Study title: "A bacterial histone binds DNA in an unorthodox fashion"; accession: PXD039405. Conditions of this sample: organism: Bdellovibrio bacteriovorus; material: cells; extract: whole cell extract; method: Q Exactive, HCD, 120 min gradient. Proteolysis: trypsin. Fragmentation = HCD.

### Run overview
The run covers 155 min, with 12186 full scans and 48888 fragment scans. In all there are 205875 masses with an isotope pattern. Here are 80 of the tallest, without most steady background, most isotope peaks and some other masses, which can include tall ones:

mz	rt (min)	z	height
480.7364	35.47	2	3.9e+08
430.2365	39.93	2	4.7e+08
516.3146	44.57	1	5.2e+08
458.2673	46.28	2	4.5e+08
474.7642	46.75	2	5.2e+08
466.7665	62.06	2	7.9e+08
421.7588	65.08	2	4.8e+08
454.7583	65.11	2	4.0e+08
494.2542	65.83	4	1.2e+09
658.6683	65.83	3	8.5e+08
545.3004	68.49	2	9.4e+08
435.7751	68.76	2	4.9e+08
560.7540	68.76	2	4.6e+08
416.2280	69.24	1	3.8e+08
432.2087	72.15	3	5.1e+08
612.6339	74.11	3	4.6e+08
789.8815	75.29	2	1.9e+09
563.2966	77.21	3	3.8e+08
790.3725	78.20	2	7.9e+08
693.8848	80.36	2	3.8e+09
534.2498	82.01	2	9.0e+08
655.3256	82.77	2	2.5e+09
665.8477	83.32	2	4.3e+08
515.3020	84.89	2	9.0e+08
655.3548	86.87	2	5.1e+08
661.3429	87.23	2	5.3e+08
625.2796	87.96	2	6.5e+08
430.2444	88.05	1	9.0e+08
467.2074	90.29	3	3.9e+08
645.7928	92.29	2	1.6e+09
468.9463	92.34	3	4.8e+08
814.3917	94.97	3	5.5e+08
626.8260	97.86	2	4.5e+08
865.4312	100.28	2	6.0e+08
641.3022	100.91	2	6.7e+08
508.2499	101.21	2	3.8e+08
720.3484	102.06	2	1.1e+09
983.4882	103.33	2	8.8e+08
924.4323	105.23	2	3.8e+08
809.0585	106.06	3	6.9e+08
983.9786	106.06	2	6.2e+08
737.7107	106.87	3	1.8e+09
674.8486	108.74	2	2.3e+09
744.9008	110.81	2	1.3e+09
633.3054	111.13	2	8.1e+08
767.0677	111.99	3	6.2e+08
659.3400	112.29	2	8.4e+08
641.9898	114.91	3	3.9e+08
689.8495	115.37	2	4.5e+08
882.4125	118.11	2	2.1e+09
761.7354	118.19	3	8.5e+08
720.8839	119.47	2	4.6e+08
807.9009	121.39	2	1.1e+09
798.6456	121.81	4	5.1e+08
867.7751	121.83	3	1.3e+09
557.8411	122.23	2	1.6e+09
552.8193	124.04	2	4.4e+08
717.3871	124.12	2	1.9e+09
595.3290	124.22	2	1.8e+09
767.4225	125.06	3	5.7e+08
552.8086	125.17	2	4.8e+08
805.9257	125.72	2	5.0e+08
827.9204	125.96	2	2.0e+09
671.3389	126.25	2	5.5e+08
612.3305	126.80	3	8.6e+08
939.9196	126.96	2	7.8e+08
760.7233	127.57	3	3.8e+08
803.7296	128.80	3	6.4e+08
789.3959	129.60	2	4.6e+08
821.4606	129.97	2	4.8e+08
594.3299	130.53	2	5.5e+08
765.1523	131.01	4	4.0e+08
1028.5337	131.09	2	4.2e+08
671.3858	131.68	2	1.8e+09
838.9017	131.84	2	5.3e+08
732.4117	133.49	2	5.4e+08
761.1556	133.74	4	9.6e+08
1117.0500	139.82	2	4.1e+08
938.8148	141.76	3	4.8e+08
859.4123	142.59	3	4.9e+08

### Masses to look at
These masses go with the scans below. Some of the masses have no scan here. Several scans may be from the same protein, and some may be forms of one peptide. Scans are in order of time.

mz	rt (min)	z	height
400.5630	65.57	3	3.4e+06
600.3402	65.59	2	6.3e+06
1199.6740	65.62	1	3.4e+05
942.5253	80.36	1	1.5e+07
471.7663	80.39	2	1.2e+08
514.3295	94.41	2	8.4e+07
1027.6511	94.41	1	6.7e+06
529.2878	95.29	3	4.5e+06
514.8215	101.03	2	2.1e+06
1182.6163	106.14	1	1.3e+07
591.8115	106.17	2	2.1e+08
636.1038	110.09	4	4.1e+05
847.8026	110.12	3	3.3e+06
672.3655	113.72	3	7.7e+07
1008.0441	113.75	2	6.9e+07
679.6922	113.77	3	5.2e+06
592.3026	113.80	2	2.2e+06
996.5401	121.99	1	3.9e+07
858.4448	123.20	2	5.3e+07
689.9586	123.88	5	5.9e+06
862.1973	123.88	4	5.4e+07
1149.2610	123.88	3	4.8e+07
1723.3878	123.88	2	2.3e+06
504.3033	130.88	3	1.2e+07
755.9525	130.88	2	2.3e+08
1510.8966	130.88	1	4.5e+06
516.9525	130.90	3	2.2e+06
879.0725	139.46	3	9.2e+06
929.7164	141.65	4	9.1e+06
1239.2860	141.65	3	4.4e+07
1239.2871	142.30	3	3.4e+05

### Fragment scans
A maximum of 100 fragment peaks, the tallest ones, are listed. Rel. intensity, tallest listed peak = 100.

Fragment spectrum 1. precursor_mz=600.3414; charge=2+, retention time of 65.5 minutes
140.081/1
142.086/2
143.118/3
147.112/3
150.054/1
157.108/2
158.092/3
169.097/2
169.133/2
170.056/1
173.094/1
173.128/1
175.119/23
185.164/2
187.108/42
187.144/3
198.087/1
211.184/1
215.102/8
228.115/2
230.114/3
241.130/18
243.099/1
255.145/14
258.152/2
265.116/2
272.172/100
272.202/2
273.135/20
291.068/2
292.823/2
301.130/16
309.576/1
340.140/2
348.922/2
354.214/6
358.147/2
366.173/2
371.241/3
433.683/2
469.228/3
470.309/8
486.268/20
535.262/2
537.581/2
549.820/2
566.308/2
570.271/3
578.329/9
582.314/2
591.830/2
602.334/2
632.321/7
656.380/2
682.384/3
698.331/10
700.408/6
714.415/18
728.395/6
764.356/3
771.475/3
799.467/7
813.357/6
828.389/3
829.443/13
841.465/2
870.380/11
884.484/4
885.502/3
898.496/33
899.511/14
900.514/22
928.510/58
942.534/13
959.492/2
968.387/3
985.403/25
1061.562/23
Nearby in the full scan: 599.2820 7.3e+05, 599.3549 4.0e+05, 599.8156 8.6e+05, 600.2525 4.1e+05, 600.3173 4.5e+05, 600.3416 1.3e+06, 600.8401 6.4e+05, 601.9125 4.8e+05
What each peak is: 175.119 is y1, 272.172 is y2, 714.415 is y6, 829.443 is y7, 942.534 is y8, 549.820 is y9++, 371.241 is b3, 486.268 is b4, 700.408 is b6, 799.467 is b7, 928.510 is b8, 157.108 is y1-H2O, 158.092 is y1-NH3, 255.145 is y2-NH3, 241.130 is b2-NH3, 354.214 is b3-NH3, 682.384 is b6-H2O, 771.475 is a7, 900.514 is a8, 591.830 is precursor-NH3++
Peptide candidates:
  TRIDLTVEPR (high)
Another precursor seems to contribute: HYGIEEVPVR (2+, m/z 599.81): 301.130 is b2, 470.309 is y4, 728.395 is y6, 828.389 is b7, 898.496 is y8, 1061.562 is y9

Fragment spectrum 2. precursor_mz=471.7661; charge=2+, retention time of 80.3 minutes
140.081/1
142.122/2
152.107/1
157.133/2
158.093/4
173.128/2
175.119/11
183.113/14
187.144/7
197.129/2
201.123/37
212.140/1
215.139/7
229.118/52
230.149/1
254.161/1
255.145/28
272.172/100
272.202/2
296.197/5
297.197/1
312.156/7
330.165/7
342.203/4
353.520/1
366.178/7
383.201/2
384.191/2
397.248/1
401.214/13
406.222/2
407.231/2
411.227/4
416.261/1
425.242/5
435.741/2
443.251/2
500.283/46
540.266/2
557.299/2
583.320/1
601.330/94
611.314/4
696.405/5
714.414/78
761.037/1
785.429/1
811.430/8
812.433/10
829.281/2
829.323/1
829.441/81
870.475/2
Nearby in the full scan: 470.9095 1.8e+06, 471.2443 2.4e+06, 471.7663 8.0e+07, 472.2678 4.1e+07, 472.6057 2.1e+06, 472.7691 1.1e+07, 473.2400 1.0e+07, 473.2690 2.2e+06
Against scan 1, this peptide measures about 257.15 Da lighter. Shared peaks include scan 1's y1, y2, y6 and y7. Moved by the same mass: scan 1's b4 to 229.118 (b2 here), b6 to 443.251 (b4 here).
What each peak is: 175.119 is y1, 272.172 is y2, 401.214 is y3, 500.283 is y4, 601.330 is y5, 714.414 is y6, 829.441 is y7, 229.118 is b2, 342.203 is b3, 443.251 is b4, 158.093 is y1-NH3, 254.161 is y2-H2O, 255.145 is y2-NH3, 383.201 is y3-H2O, 384.191 is y3-NH3, 583.320 is y5-H2O, 696.405 is y6-H2O, 811.430 is y7-H2O, 406.222 is y7-H2O++, 425.242 is b4-H2O, 201.123 is a2, 187.144 is int. LT-CO, 197.129 is int. LT-H2O, 215.139 is int. LT, 312.156 is int. DLT-H2O, 330.165 is int. DLT
Peptide candidates:
  IDLTVEPR (high)

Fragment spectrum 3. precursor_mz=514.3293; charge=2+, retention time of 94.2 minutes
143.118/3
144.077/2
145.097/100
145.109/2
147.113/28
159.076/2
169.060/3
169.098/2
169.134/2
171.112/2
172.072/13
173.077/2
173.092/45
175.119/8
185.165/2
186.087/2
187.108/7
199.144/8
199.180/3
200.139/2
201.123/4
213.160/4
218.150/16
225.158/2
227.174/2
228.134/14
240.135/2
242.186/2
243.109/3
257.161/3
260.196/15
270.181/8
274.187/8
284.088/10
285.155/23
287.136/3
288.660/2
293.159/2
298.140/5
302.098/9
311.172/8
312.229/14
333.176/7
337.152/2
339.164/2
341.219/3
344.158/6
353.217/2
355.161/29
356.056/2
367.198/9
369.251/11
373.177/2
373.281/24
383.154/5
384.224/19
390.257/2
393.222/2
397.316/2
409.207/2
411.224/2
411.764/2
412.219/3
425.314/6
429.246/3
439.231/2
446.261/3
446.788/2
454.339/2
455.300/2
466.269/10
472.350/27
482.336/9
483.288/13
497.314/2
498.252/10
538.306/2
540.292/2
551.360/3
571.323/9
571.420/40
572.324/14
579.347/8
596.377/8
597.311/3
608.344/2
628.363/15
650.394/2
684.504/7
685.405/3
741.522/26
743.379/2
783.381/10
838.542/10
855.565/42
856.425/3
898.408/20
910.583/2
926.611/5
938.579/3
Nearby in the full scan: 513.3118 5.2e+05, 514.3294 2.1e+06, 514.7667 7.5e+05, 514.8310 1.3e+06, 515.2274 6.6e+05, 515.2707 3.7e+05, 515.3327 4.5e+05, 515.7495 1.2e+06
What each peak is: 147.113 is y1, 260.196 is y2, 373.281 is y3, 472.350 is y4, 571.420 is y5, 684.504 is y6, 741.522 is y7, 855.565 is y8, 926.611 is y9, 173.092 is b2, 287.136 is b3, 344.158 is b4, 242.186 is y2-H2O, 454.339 is y4-H2O, 838.542 is y8-NH3, 455.300 is y9-NH3++, 439.231 is b5-H2O, 538.306 is b6-H2O, 145.097 is a2, 143.118 is int. GI-CO, 144.077 is int. NG-CO, 171.112 is int. GI, 172.072 is int. NG, 185.165 is int. IV-CO, 186.087 is int. AN, 199.144 is int. VV, 199.180 is int. LI-CO, 213.160 is int. IV, 227.174 is int. LI, 243.109 is int. ANG, 270.181 is int. GIV, 285.155 is int. NGI, 312.229 is int. IVV, 369.251 is int. GIVV, 384.224 is int. NGIV, 425.314 is int. IVVL, 173.077 is int. NG iso1
Peptide candidates:
  TANGIVVLIK (high)

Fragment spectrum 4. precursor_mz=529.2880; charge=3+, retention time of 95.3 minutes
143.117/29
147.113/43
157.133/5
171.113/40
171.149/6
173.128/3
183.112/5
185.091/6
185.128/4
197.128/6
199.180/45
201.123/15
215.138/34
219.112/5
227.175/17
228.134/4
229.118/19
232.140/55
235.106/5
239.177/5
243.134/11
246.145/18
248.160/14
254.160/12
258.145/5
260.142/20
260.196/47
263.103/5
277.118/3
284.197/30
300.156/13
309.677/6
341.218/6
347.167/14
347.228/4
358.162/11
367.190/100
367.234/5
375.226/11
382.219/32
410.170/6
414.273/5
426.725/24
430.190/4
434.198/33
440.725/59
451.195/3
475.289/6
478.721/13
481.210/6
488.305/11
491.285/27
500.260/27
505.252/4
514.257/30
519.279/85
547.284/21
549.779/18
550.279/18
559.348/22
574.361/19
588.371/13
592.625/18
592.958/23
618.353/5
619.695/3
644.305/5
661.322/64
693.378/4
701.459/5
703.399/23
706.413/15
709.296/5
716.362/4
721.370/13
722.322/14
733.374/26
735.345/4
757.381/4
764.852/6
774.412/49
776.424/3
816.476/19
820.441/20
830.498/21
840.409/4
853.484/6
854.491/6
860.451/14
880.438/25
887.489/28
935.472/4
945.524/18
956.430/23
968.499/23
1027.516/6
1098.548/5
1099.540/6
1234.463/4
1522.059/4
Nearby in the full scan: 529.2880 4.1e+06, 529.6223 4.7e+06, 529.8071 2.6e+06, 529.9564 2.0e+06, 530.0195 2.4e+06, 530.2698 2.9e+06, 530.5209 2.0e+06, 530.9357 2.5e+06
What each peak is: 147.113 is y1, 260.196 is y2, 375.226 is y3, 488.305 is y4, 559.348 is y5, 706.413 is y6, 853.484 is y7, 968.499 is y8, 254.160 is b2, 382.219 is b3, 519.279 is b4, 260.142 is b4++, 618.353 is b5, 309.677 is b5++, 733.374 is b6, 367.190 is b6++, 880.438 is b7, 440.725 is b7++, 1027.516 is b8, 514.257 is b8++, 1098.548 is b9, 549.779 is b9++, 505.252 is b8-H2O++, 491.285 is a4, 300.156 is int. ALD, 410.170 is int. DFF, 481.210 is int. DFFA, 550.279 is b9++ iso1
Peptide candidates:
  RPQHVDFFALDLK (high)

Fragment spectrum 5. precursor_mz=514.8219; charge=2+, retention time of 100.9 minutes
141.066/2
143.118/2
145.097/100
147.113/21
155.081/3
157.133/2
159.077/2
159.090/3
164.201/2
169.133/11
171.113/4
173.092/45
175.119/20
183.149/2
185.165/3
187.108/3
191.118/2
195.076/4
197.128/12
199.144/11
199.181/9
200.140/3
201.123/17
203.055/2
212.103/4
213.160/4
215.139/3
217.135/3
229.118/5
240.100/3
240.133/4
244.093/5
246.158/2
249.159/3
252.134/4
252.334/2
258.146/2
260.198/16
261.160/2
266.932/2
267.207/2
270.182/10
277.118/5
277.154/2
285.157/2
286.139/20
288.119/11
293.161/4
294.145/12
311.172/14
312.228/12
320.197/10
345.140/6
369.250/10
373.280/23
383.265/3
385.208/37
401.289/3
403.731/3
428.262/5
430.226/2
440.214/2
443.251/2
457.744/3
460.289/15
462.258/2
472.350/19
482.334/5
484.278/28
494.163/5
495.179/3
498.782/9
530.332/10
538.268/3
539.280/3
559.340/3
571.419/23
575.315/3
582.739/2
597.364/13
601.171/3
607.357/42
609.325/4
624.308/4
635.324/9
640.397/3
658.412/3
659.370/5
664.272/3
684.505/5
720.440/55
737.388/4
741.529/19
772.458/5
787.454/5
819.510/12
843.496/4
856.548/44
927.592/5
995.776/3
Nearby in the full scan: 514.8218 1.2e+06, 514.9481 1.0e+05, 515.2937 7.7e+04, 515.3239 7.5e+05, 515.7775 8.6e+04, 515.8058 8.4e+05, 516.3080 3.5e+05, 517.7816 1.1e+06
Against scan 3, this peptide measures about 0.99 Da heavier. The peaks in common include scan 3's b2, y1, y2, y3, y4, y5, y6 and y7. Shifted by that mass: that scan's b3 to 288.119, b4 to 345.140, y8 to 856.548, y9 to 927.592.
What each peak is: 147.113 is y1, 260.198 is y2, 373.280 is y3, 472.350 is y4, 571.419 is y5, 684.505 is y6, 741.529 is y7, 856.548 is y8, 927.592 is y9, 173.092 is b2, 288.119 is b3, 345.140 is b4, 155.081 is b2-H2O, 440.214 is b5-H2O, 539.280 is b6-H2O, 145.097 is a2, 244.093 is int. AN(+0.98)G, 270.182 is int. GIV, 286.139 is int. N(+0.98)GI, 312.228 is int. IVV, 369.250 is int. GIVV, 385.208 is int. N(+0.98)GIV
Peptide candidates:
  TAN(+0.98)GIVVLIK (high)

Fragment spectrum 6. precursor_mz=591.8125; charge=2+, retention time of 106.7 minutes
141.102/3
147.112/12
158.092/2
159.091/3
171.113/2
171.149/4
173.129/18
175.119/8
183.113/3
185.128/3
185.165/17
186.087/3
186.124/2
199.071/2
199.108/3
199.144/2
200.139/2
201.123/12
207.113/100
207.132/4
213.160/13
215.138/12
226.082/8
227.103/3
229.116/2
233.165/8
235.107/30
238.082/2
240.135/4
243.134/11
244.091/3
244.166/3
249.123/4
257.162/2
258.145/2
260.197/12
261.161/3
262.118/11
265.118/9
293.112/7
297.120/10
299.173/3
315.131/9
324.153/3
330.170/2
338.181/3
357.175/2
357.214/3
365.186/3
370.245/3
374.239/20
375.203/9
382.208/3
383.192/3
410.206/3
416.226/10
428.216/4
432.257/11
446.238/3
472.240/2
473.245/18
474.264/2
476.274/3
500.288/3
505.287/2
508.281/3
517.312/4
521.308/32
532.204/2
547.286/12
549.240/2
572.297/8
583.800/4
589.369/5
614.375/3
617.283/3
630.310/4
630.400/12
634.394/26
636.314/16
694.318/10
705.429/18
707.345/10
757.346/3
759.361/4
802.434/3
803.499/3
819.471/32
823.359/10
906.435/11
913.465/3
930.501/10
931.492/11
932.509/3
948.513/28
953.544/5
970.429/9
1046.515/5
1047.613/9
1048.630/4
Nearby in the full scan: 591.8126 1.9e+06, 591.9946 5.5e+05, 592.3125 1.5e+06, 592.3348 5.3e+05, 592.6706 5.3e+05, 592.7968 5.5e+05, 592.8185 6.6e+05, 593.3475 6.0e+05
What each peak is: 147.112 is y1, 260.197 is y2, 374.239 is y3, 521.308 is y4, 634.394 is y5, 705.429 is y6, 819.471 is y7, 948.513 is y8, 235.107 is b2, 357.214 is y3-NH3, 930.501 is y8-H2O, 931.492 is y8-NH3, 547.286 is y9-H2O++, 532.204 is b5-NH3, 207.113 is a2, 158.092 is int. NA-CO, 185.128 is int. AL, 186.087 is int. NA, 226.082 is int. EN-H2O, 233.165 is int. LF-CO, 244.091 is int. EN, 261.161 is int. LF, 262.118 is int. FN, 265.118 is int. YE-CO, 293.112 is int. YE, 297.120 is int. ENA-H2O, 299.173 is int. NAL, 315.131 is int. ENA, 375.203 is int. LFN, 428.216 is int. ENAL, 446.238 is int. NALF
Peptide candidates:
  AYENALFNLK (high)

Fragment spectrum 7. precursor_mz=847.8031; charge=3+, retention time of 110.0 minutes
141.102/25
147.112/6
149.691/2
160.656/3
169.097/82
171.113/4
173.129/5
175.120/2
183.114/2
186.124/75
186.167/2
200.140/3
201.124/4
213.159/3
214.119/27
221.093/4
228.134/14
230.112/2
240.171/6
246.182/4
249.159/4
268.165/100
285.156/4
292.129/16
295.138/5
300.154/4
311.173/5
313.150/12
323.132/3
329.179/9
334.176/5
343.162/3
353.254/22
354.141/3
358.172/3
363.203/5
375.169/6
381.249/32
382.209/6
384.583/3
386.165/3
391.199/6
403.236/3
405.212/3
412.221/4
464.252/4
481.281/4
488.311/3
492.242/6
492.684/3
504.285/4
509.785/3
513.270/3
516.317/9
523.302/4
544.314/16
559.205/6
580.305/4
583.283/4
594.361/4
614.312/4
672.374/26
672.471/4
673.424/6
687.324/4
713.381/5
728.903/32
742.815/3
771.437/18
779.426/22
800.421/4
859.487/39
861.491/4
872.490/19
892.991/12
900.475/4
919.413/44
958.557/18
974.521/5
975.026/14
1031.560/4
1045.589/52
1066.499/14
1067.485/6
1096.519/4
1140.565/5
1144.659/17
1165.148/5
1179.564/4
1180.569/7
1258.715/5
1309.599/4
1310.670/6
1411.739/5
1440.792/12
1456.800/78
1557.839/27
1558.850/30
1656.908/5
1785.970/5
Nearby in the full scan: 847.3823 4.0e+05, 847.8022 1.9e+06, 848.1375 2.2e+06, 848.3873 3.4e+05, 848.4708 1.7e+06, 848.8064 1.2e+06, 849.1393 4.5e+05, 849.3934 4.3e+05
What each peak is: 147.112 is y1, 246.182 is y2, 488.311 is y4, 673.424 is y5, 859.487 is y7, 958.557 is y8, 1045.589 is y9, 523.302 is y9++, 1144.659 is y10, 1258.715 is y11, 1456.800 is y13, 728.903 is y13++, 1557.839 is y14, 779.426 is y14++, 1656.908 is y15, 892.991 is y17++, 974.521 is y18++, 214.119 is b2, 311.173 is b3, 382.209 is b4, 481.281 is b5, 594.361 is b6, 464.252 is b5-NH3, 186.124 is a2, 228.134 is int. GAV, 268.165 is int. VPA, 292.129 is int. YGA, 295.138 is int. PTN-H2O, 300.154 is int. TPT, 313.150 is int. PTN, 329.179 is int. GAVT, 334.176 is int. IYG, 381.249 is int. PAVI, 391.199 is int. YGAV, 405.212 is int. IYGA, 412.221 is int. PTNV, 544.314 is int. PAVIY, 1558.850 is y14 iso1
Peptide candidates:
  NVPAVIYGAVTPTNVSVGEK(+57.02)EIVK (fairly high)

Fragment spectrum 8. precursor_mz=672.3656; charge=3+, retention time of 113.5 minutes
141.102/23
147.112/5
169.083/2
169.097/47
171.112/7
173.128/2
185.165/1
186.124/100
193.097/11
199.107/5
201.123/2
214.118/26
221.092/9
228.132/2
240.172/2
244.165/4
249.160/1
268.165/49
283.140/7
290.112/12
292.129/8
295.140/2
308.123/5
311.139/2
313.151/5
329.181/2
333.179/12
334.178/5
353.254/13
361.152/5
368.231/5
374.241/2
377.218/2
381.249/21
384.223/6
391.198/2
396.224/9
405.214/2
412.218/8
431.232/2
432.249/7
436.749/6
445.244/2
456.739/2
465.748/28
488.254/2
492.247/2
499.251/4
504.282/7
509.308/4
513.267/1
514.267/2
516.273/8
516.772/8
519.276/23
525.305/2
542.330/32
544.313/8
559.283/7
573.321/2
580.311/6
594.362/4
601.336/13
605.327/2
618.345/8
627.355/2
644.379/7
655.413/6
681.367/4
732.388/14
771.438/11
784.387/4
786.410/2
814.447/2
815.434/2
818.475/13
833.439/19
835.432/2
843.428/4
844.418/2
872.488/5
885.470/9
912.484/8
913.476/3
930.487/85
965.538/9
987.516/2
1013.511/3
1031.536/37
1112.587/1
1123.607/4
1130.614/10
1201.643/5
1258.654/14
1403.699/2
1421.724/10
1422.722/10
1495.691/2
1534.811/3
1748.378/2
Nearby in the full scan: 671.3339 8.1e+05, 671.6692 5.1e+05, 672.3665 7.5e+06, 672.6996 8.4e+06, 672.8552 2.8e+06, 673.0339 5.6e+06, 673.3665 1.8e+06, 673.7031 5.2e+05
Relative to scan 7, this peptide measures about 526.31 Da lighter. The peaks in common include scan 7's b2, b6 and y1. Shifted by that mass: that scan's y7 to 333.179 (y3 here), y8 to 432.249 (y4 here), y9 to 519.276 (y5 here), y10 to 618.345 (y6 here), y11 to 732.388 (y7 here).
What each peak is: 147.112 is y1, 333.179 is y3, 432.249 is y4, 519.276 is y5, 618.345 is y6, 732.388 is y7, 833.439 is y8, 930.487 is y9, 465.748 is y9++, 1031.536 is y10, 516.273 is y10++, 1130.614 is y11, 1201.643 is y12, 1258.654 is y13, 1421.724 is y14, 1534.811 is y15, 214.118 is b2, 594.362 is b6, 814.447 is b8, 815.434 is y8-H2O, 912.484 is y9-H2O, 456.739 is y9-H2O++, 1112.587 is y11-H2O, 1403.699 is y14-H2O, 186.124 is a2, 141.102 is int. PA-CO, 169.097 is int. PA, 171.112 is int. AV, 173.128 is int. VT-CO, 199.107 is int. TP, 201.123 is int. VT, 228.132 is int. GAV, 268.165 is int. VPA, 292.129 is int. YGA, 295.140 is int. PTN-H2O, 313.151 is int. PTN, 329.181 is int. GAVT, 334.178 is int. IYG, 381.249 is int. PAVI, 391.198 is int. YGAV, 405.214 is int. IYGA, 412.218 is int. PTNV, 499.251 is int. PTNVS, 544.313 is int. PAVIY, 601.336 is int. PAVIYG, 516.772 is y10++ iso1, 1422.722 is y14 iso1
Peptide candidates:
  NVPAVIYGAVTPTNVSVGEK (high)
Another precursor seems to contribute: GYSAFYIPANIK (2+, m/z 672.35): 221.092 is b2, 308.123 is b3, 374.241 is y3, 542.330 is y5, 655.413 is y6, 818.475 is y7, 1123.607 is y10

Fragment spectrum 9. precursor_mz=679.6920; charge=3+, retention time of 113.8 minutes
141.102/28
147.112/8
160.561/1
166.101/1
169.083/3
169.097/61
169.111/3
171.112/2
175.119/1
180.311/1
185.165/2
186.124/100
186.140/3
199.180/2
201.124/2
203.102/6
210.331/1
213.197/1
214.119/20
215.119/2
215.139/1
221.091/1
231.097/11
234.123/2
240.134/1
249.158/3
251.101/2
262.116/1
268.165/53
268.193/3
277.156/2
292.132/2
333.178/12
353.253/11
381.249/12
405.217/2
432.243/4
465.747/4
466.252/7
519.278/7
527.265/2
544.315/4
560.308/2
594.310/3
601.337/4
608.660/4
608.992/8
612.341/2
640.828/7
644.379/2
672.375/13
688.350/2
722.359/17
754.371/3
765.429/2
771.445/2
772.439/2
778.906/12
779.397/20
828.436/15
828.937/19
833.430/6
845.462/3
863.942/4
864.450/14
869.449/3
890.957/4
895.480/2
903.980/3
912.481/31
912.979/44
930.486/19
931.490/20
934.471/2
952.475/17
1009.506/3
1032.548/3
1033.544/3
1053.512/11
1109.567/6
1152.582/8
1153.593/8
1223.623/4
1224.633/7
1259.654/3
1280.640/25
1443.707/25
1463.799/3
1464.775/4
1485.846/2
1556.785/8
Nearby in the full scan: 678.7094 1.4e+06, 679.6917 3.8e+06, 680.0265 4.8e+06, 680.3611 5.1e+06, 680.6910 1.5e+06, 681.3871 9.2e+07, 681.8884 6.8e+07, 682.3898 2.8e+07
What each peak is: no assignments
Peptide candidates: unknown

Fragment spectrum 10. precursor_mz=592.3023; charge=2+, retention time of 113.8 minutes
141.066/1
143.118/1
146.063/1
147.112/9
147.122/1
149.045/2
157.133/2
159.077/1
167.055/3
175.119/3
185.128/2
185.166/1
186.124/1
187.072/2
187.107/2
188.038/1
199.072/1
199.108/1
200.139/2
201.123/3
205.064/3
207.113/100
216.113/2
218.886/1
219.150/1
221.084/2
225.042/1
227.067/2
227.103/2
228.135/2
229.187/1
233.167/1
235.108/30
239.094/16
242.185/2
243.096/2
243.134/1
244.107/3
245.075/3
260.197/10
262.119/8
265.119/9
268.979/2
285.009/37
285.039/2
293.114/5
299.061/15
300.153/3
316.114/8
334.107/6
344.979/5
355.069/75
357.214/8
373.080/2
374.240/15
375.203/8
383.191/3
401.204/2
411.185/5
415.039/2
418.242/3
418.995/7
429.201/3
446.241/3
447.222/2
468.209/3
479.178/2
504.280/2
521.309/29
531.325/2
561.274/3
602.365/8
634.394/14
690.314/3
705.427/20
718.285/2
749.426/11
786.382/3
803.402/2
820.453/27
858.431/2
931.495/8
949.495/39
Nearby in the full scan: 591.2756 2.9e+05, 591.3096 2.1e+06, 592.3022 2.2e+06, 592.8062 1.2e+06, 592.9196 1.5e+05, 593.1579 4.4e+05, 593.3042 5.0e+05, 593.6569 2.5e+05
Compared with scan 6, this peptide measures about 0.98 Da heavier. The peaks in common include scan 6's b2, y1, y2, y3, y4, y5 and y6. Moved by the same mass: scan 6's y7 to 820.453, y8 to 949.495.
What each peak is: 147.112 is y1, 260.197 is y2, 374.240 is y3, 521.309 is y4, 634.394 is y5, 705.427 is y6, 820.453 is y7, 949.495 is y8, 235.108 is b2, 479.178 is b4, 242.185 is y2-H2O, 357.214 is y3-NH3, 504.280 is y4-NH3, 931.495 is y8-H2O, 207.113 is a2, 157.133 is int. AL-CO, 159.077 is int. N(+0.98)A-CO, 185.128 is int. AL, 187.072 is int. N(+0.98)A, 200.139 is int. NL-CO, 227.067 is int. EN(+0.98)-H2O, 228.135 is int. NL, 245.075 is int. EN(+0.98), 262.119 is int. FN, 265.119 is int. YE-CO, 293.114 is int. YE, 300.153 is int. N(+0.98)AL, 316.114 is int. EN(+0.98)A, 375.203 is int. LFN, 429.201 is int. EN(+0.98)AL, 446.241 is int. ALFN, 447.222 is int. N(+0.98)ALF
Peptide candidates:
  AYEN(+0.98)ALFNLK (high)

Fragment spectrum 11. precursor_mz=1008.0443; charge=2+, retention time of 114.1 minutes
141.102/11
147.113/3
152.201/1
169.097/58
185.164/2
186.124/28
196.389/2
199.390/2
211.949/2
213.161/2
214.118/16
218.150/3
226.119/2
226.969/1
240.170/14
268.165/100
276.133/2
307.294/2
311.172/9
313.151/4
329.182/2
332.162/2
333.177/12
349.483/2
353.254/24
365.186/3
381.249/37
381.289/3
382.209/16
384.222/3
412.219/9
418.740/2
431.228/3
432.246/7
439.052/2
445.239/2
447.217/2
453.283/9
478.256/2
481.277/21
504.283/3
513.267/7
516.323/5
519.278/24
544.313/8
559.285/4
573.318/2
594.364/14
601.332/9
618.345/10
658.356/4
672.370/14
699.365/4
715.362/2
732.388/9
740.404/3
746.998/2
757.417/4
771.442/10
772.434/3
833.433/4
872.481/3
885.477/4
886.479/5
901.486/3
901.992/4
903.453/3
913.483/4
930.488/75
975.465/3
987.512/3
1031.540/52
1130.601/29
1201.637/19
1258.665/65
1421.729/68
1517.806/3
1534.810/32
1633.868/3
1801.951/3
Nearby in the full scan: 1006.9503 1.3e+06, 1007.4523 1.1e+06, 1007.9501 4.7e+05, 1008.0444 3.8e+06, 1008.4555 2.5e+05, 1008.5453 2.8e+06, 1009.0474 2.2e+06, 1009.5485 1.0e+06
The same neutral mass as scan 8, at another charge. Recurring here: scan 8's y8, y9, y10, y11, y12, y13, y14 and y15.
What each peak is: 147.113 is y1, 333.177 is y3, 432.246 is y4, 519.278 is y5, 618.345 is y6, 732.388 is y7, 833.433 is y8, 930.488 is y9, 1031.540 is y10, 1130.601 is y11, 1201.637 is y12, 601.332 is y12++, 1258.665 is y13, 1421.729 is y14, 1534.810 is y15, 1633.868 is y16, 1801.951 is y18, 901.486 is y18++, 214.118 is b2, 311.172 is b3, 382.209 is b4, 481.277 is b5, 594.364 is b6, 757.417 is b7, 885.477 is b9, 715.362 is y7-NH3, 1517.806 is y15-NH3, 365.186 is b4-NH3, 740.404 is b7-NH3, 186.124 is a2, 453.283 is a5, 141.102 is int. PA-CO, 169.097 is int. PA, 185.164 is int. VI-CO, 213.161 is int. VI, 268.165 is int. VPA, 313.151 is int. PTN, 329.182 is int. GAVT, 381.249 is int. PAVI, 412.219 is int. PTNV, 544.313 is int. PAVIY, 886.479 is b9 iso1, 901.992 is y18++ iso1
Peptide candidates:
  NVPAVIYGAVTPTNVSVGEK (high)

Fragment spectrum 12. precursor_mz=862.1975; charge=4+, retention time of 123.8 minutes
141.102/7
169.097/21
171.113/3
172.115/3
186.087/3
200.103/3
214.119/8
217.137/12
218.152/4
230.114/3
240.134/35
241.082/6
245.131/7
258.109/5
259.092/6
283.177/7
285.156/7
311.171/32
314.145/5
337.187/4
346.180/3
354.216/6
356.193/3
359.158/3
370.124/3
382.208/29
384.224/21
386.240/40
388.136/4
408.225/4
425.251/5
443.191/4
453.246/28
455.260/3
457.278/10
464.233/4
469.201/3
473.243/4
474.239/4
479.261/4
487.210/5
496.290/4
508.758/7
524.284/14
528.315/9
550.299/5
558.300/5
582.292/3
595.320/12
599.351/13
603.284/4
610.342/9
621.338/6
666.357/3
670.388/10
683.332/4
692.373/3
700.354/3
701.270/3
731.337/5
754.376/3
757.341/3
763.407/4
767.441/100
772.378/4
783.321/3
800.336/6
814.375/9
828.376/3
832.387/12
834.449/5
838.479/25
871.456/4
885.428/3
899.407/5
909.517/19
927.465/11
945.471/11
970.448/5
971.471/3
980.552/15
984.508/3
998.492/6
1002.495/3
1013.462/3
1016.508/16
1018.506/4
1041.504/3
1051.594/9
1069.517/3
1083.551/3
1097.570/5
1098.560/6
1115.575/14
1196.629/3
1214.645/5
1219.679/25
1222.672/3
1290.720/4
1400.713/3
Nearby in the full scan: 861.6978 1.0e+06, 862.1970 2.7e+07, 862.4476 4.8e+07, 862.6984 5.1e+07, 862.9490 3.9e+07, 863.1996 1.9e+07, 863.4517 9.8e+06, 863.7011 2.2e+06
What each peak is: 218.152 is y2, 386.240 is y4, 457.278 is y5, 528.315 is y6, 599.351 is y7, 670.388 is y8, 767.441 is y9, 384.224 is y9++, 838.479 is y10, 909.517 is y11, 455.260 is y11++, 980.552 is y12, 1051.594 is y13, 1219.679 is y15, 610.342 is y15++, 1290.720 is y16, 245.131 is b2, 346.180 is b3, 474.239 is b5, 603.284 is b6, 731.337 is b7, 832.387 is b8, 945.471 is b9, 1016.508 is b10, 1115.575 is b11, 1214.645 is b12, 814.375 is b8-H2O, 927.465 is b9-H2O, 998.492 is b10-H2O, 1097.570 is b11-H2O, 1098.560 is b11-NH3, 1196.629 is b12-H2O, 217.137 is a2, 141.102 is int. AP-CO, 169.097 is int. AP, 171.113 is int. AV, 186.087 is int. NA, 200.103 is int. AQ, 214.119 is int. VN, 230.114 is int. QT, 240.134 is int. AAP, 241.082 is int. EE-H2O, 258.109 is int. EQ, 259.092 is int. EE, 285.156 is int. VNA, 311.171 is int. AAAP, 314.145 is int. NAQ, 359.158 is int. EQT, 370.124 is int. EEE-H2O, 382.208 is int. PAAAA, 388.136 is int. EEE, 443.191 is int. NAQE, 453.246 is int. PAAAAA, 479.261 is int. PAAAAP
Peptide candidates:
  MITGAEQTIAVVNAQEEEVAAAPAAAAAPAAAAPAAK (high)

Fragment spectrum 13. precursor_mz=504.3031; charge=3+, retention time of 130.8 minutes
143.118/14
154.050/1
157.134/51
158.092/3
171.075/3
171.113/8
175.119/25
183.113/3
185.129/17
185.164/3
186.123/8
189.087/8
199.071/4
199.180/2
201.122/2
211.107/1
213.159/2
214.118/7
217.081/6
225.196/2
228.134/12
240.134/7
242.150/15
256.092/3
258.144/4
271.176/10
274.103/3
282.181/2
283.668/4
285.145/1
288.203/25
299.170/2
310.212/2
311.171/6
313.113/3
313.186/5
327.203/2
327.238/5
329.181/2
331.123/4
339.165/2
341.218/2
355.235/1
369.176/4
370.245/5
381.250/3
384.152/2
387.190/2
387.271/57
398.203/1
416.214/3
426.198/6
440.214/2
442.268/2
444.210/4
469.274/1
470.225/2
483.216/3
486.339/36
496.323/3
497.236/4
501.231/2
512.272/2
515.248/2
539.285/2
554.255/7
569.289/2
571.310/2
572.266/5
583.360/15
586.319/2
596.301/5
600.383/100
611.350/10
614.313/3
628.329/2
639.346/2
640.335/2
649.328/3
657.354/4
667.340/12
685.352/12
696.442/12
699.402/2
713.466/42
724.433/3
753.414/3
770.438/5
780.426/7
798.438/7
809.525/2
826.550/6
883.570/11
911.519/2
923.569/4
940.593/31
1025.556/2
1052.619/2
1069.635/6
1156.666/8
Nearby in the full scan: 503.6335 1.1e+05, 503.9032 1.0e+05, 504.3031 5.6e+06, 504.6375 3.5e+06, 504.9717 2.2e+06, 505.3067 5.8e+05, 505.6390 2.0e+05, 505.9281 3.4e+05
What each peak is: 175.119 is y1, 288.203 is y2, 387.271 is y3, 486.339 is y4, 600.383 is y5, 713.466 is y6, 826.550 is y7, 883.570 is y8, 940.593 is y9, 1069.635 is y10, 1156.666 is y11, 185.129 is b2, 242.150 is b3, 355.235 is b4, 442.268 is b5, 571.310 is b6, 628.329 is b7, 685.352 is b8, 798.438 is b9, 911.519 is b10, 1025.556 is b11, 158.092 is y1-NH3, 271.176 is y2-NH3, 370.245 is y3-NH3, 583.360 is y5-NH3, 696.442 is y6-NH3, 809.525 is y7-NH3, 923.569 is y9-NH3, 667.340 is b8-H2O, 780.426 is b9-H2O, 157.134 is a2, 327.238 is a4, 657.354 is a8, 770.438 is a9, 143.118 is int. IG-CO, 171.113 is int. IG, 183.113 is int. LS-H2O, 185.164 is int. VL-CO, 186.123 is int. NV-CO, 189.087 is int. SE-CO, 199.071 is int. SE-H2O, 201.122 is int. LS, 213.159 is int. VL, 214.118 is int. NV, 217.081 is int. SE, 228.134 is int. LN, 240.134 is int. GLS-H2O, 256.092 is int. SEG-H2O, 258.144 is int. GLS, 274.103 is int. SEG, 313.186 is int. NVV, 327.203 is int. LNV, 331.123 is int. SEGG, 341.218 is int. LLN, 387.190 is int. GLSE
Peptide candidates:
  AIGLSEGGLLNVVLR (high)

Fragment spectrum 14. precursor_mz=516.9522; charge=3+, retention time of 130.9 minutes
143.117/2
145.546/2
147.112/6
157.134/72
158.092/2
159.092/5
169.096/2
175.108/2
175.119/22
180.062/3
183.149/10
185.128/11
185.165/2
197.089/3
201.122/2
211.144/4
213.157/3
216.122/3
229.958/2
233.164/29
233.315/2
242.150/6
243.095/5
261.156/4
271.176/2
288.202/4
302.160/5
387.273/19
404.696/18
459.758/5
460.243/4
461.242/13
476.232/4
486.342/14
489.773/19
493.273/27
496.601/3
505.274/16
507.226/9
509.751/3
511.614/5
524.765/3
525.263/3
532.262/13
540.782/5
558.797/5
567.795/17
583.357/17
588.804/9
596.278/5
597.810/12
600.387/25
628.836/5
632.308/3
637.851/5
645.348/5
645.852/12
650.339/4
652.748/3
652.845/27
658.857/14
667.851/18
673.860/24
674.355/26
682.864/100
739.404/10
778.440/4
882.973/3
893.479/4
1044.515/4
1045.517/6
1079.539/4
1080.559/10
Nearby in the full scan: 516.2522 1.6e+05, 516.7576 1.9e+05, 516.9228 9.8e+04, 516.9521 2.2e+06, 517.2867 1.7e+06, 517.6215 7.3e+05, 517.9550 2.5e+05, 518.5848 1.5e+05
Relative to scan 13, this peptide measures about 37.95 Da heavier. The peaks in common include that scan's b2, b3, y1, y2, y3, y4 and y5.
What each peak is: 175.119 is y1, 288.202 is y2, 387.273 is y3, 486.342 is y4, 600.387 is y5, 597.810 is y11++, 682.864 is y13++, 739.404 is y14++, 493.273 is y14+++, 185.128 is b2, 242.150 is b3, 158.092 is y1-NH3, 271.176 is y2-NH3, 583.357 is y5-NH3, 588.804 is y11-H2O++, 645.348 is y12-H2O++, 673.860 is y13-H2O++, 674.355 is y13-NH3++, 157.134 is a2, 201.122 is int. LS
Peptide candidates:
  AIGLSEGGLLNVVLR with a calcium ion in place of two protons (+37.947 Da) (unlocalised) (fairly high)

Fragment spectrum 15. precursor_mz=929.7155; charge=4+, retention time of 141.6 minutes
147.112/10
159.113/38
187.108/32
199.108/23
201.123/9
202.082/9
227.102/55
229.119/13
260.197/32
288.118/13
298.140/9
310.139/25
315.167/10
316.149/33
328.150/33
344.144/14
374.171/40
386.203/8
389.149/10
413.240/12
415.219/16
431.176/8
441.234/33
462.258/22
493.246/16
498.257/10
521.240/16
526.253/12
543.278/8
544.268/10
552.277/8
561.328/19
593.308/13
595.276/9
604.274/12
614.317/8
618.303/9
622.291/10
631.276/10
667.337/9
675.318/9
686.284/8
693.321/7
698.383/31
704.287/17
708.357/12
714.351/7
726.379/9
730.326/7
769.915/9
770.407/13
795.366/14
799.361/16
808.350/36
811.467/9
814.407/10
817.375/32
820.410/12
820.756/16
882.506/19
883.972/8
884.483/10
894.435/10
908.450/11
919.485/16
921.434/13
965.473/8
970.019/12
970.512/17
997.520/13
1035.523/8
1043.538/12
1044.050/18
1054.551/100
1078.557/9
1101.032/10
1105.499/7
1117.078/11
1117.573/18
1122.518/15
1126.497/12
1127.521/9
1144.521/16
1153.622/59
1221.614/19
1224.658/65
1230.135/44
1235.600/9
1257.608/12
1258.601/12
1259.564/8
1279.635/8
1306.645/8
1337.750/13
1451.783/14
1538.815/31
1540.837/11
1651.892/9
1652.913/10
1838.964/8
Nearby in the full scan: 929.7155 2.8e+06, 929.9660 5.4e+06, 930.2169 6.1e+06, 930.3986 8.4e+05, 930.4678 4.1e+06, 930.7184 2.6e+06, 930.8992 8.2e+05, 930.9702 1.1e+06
What each peak is: 147.112 is y1, 260.197 is y2, 462.258 is y4, 561.328 is y5, 698.383 is y6, 811.467 is y7, 882.506 is y8, 997.520 is y9, 1054.551 is y10, 1153.622 is y11, 1224.658 is y12, 1337.750 is y13, 1451.783 is y14, 1538.815 is y15, 769.915 is y15++, 1651.892 is y16, 883.972 is y17++, 919.485 is y18++, 970.019 is y19++, 1043.538 is y20++, 1117.078 is y21++, 1230.135 is y23++, 820.410 is y23+++, 187.108 is b2, 316.149 is b3, 415.219 is b4, 544.268 is b5, 704.287 is b6, 817.375 is b7, 1144.521 is b10, 1257.608 is b11, 1221.614 is y23-NH3++, 298.140 is b3-H2O, 526.253 is b5-H2O, 686.284 is b6-H2O, 799.361 is b7-H2O, 1126.497 is b10-H2O, 159.113 is a2, 199.108 is int. PT, 201.123 is int. IS, 202.082 is int. SN, 227.102 is int. PE, 229.119 is int. VE, 288.118 is int. TAD, 310.139 is int. PTE-H2O, 315.167 is int. ISN, 328.150 is int. PTE, 374.171 is int. PEF, 386.203 is int. SNLA, 389.149 is int. VEC(+57.02), 441.234 is int. LPTE, 521.240 is int. PEFF, 622.291 is int. PEFFT, 693.321 is int. PEFFTA, 970.512 is y19++ iso1, 1117.573 is y21++ iso1, 1258.601 is b11 iso1
Peptide candidates:
  SVEVEC(+57.02)LPTEIPEFFTADISNLAVGDALHVSDIK (high)

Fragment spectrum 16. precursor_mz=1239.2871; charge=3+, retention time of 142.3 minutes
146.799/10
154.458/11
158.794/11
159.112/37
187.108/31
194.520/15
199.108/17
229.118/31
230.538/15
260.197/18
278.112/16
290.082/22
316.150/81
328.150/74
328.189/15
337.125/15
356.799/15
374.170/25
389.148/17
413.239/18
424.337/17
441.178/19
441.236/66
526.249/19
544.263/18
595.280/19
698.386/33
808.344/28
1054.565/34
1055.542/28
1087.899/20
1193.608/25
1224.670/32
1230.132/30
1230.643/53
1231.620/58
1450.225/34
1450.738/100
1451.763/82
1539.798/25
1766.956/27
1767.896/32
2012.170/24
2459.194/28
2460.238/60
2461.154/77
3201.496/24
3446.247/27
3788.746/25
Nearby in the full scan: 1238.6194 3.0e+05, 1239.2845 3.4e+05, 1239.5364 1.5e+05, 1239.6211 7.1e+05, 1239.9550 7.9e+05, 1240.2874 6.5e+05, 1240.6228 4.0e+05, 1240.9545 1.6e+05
The same neutral mass as scan 15, at another charge. Recurring here: scan 15's b2, b3, b5, y2, y6, y10, y12 and y23++.
What each peak is: 260.197 is y2, 698.386 is y6, 1054.565 is y10, 1224.670 is y12, 1766.956 is y17, 1230.132 is y23++, 1450.225 is y27++, 187.108 is b2, 316.150 is b3, 544.263 is b5, 526.249 is b5-H2O, 159.112 is a2, 328.150 is int. PTE, 328.189 is int. VEV, 374.170 is int. PEF, 389.148 is int. VEC(+57.02), 441.236 is int. LPTE, 1230.643 is y23++ iso1, 1450.738 is y27++ iso1
Peptide candidates:
  SVEVEC(+57.02)LPTEIPEFFTADISNLAVGDALHVSDIK (fairly high)

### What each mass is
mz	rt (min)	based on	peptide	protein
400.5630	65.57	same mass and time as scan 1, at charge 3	TRIDLTVEPR	rplY
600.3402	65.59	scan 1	TRIDLTVEPR	rplY
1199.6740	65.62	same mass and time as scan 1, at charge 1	TRIDLTVEPR	rplY
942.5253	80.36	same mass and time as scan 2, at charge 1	IDLTVEPR	rplY
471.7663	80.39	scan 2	IDLTVEPR	rplY
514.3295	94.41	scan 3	TANGIVVLIK	rplY
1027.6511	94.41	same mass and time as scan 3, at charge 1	TANGIVVLIK	rplY
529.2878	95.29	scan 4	RPQHVDFFALDLK	rplY
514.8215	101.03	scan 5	TAN(+0.98)GIVVLIK	rplY
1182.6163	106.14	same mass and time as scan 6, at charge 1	AYENALFNLK	rplY
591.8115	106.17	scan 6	AYENALFNLK	rplY
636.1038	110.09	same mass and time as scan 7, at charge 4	NVPAVIYGAVTPTNVSVGEK(+57.02)EIVK	rplY
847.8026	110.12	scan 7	NVPAVIYGAVTPTNVSVGEK(+57.02)EIVK	rplY
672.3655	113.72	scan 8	NVPAVIYGAVTPTNVSVGEK	rplY
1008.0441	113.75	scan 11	NVPAVIYGAVTPTNVSVGEK	rplY
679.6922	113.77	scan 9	unknown	-
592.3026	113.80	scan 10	AYEN(+0.98)ALFNLK	rplY
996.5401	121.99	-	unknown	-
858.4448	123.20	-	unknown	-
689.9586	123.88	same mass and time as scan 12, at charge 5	MITGAEQTIAVVNAQEEEVAAAPAAAAAPAAAAPAAK	rplY
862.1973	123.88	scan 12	MITGAEQTIAVVNAQEEEVAAAPAAAAAPAAAAPAAK	rplY
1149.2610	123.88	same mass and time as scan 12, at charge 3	MITGAEQTIAVVNAQEEEVAAAPAAAAAPAAAAPAAK	rplY
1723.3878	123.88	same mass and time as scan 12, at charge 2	MITGAEQTIAVVNAQEEEVAAAPAAAAAPAAAAPAAK	rplY
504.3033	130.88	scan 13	AIGLSEGGLLNVVLR	rplY
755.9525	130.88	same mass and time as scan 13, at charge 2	AIGLSEGGLLNVVLR	rplY
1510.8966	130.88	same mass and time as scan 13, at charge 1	AIGLSEGGLLNVVLR	rplY
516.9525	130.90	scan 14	AIGLSEGGLLNVVLR plus a calcium ion in place of two protons (+37.947 Da), site not determined	rplY
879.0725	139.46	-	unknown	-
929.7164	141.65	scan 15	SVEVEC(+57.02)LPTEIPEFFTADISNLAVGDALHVSDIK	rplY
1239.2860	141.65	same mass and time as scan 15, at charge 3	SVEVEC(+57.02)LPTEIPEFFTADISNLAVGDALHVSDIK	rplY
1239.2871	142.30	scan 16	SVEVEC(+57.02)LPTEIPEFFTADISNLAVGDALHVSDIK	rplY

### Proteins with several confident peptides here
- Scans 1, 2, 3, 4, 5, 6, 7, 8, 10, 11, 12, 13, 14, 15 and 16: 10 peptides of Large ribosomal subunit protein bL25 (rplY, Q6MJR4). These scans cover residues 3-12, 27-50, 55-64, 69-78, 88-100, 115-163 and 170-206 of its 212 residues.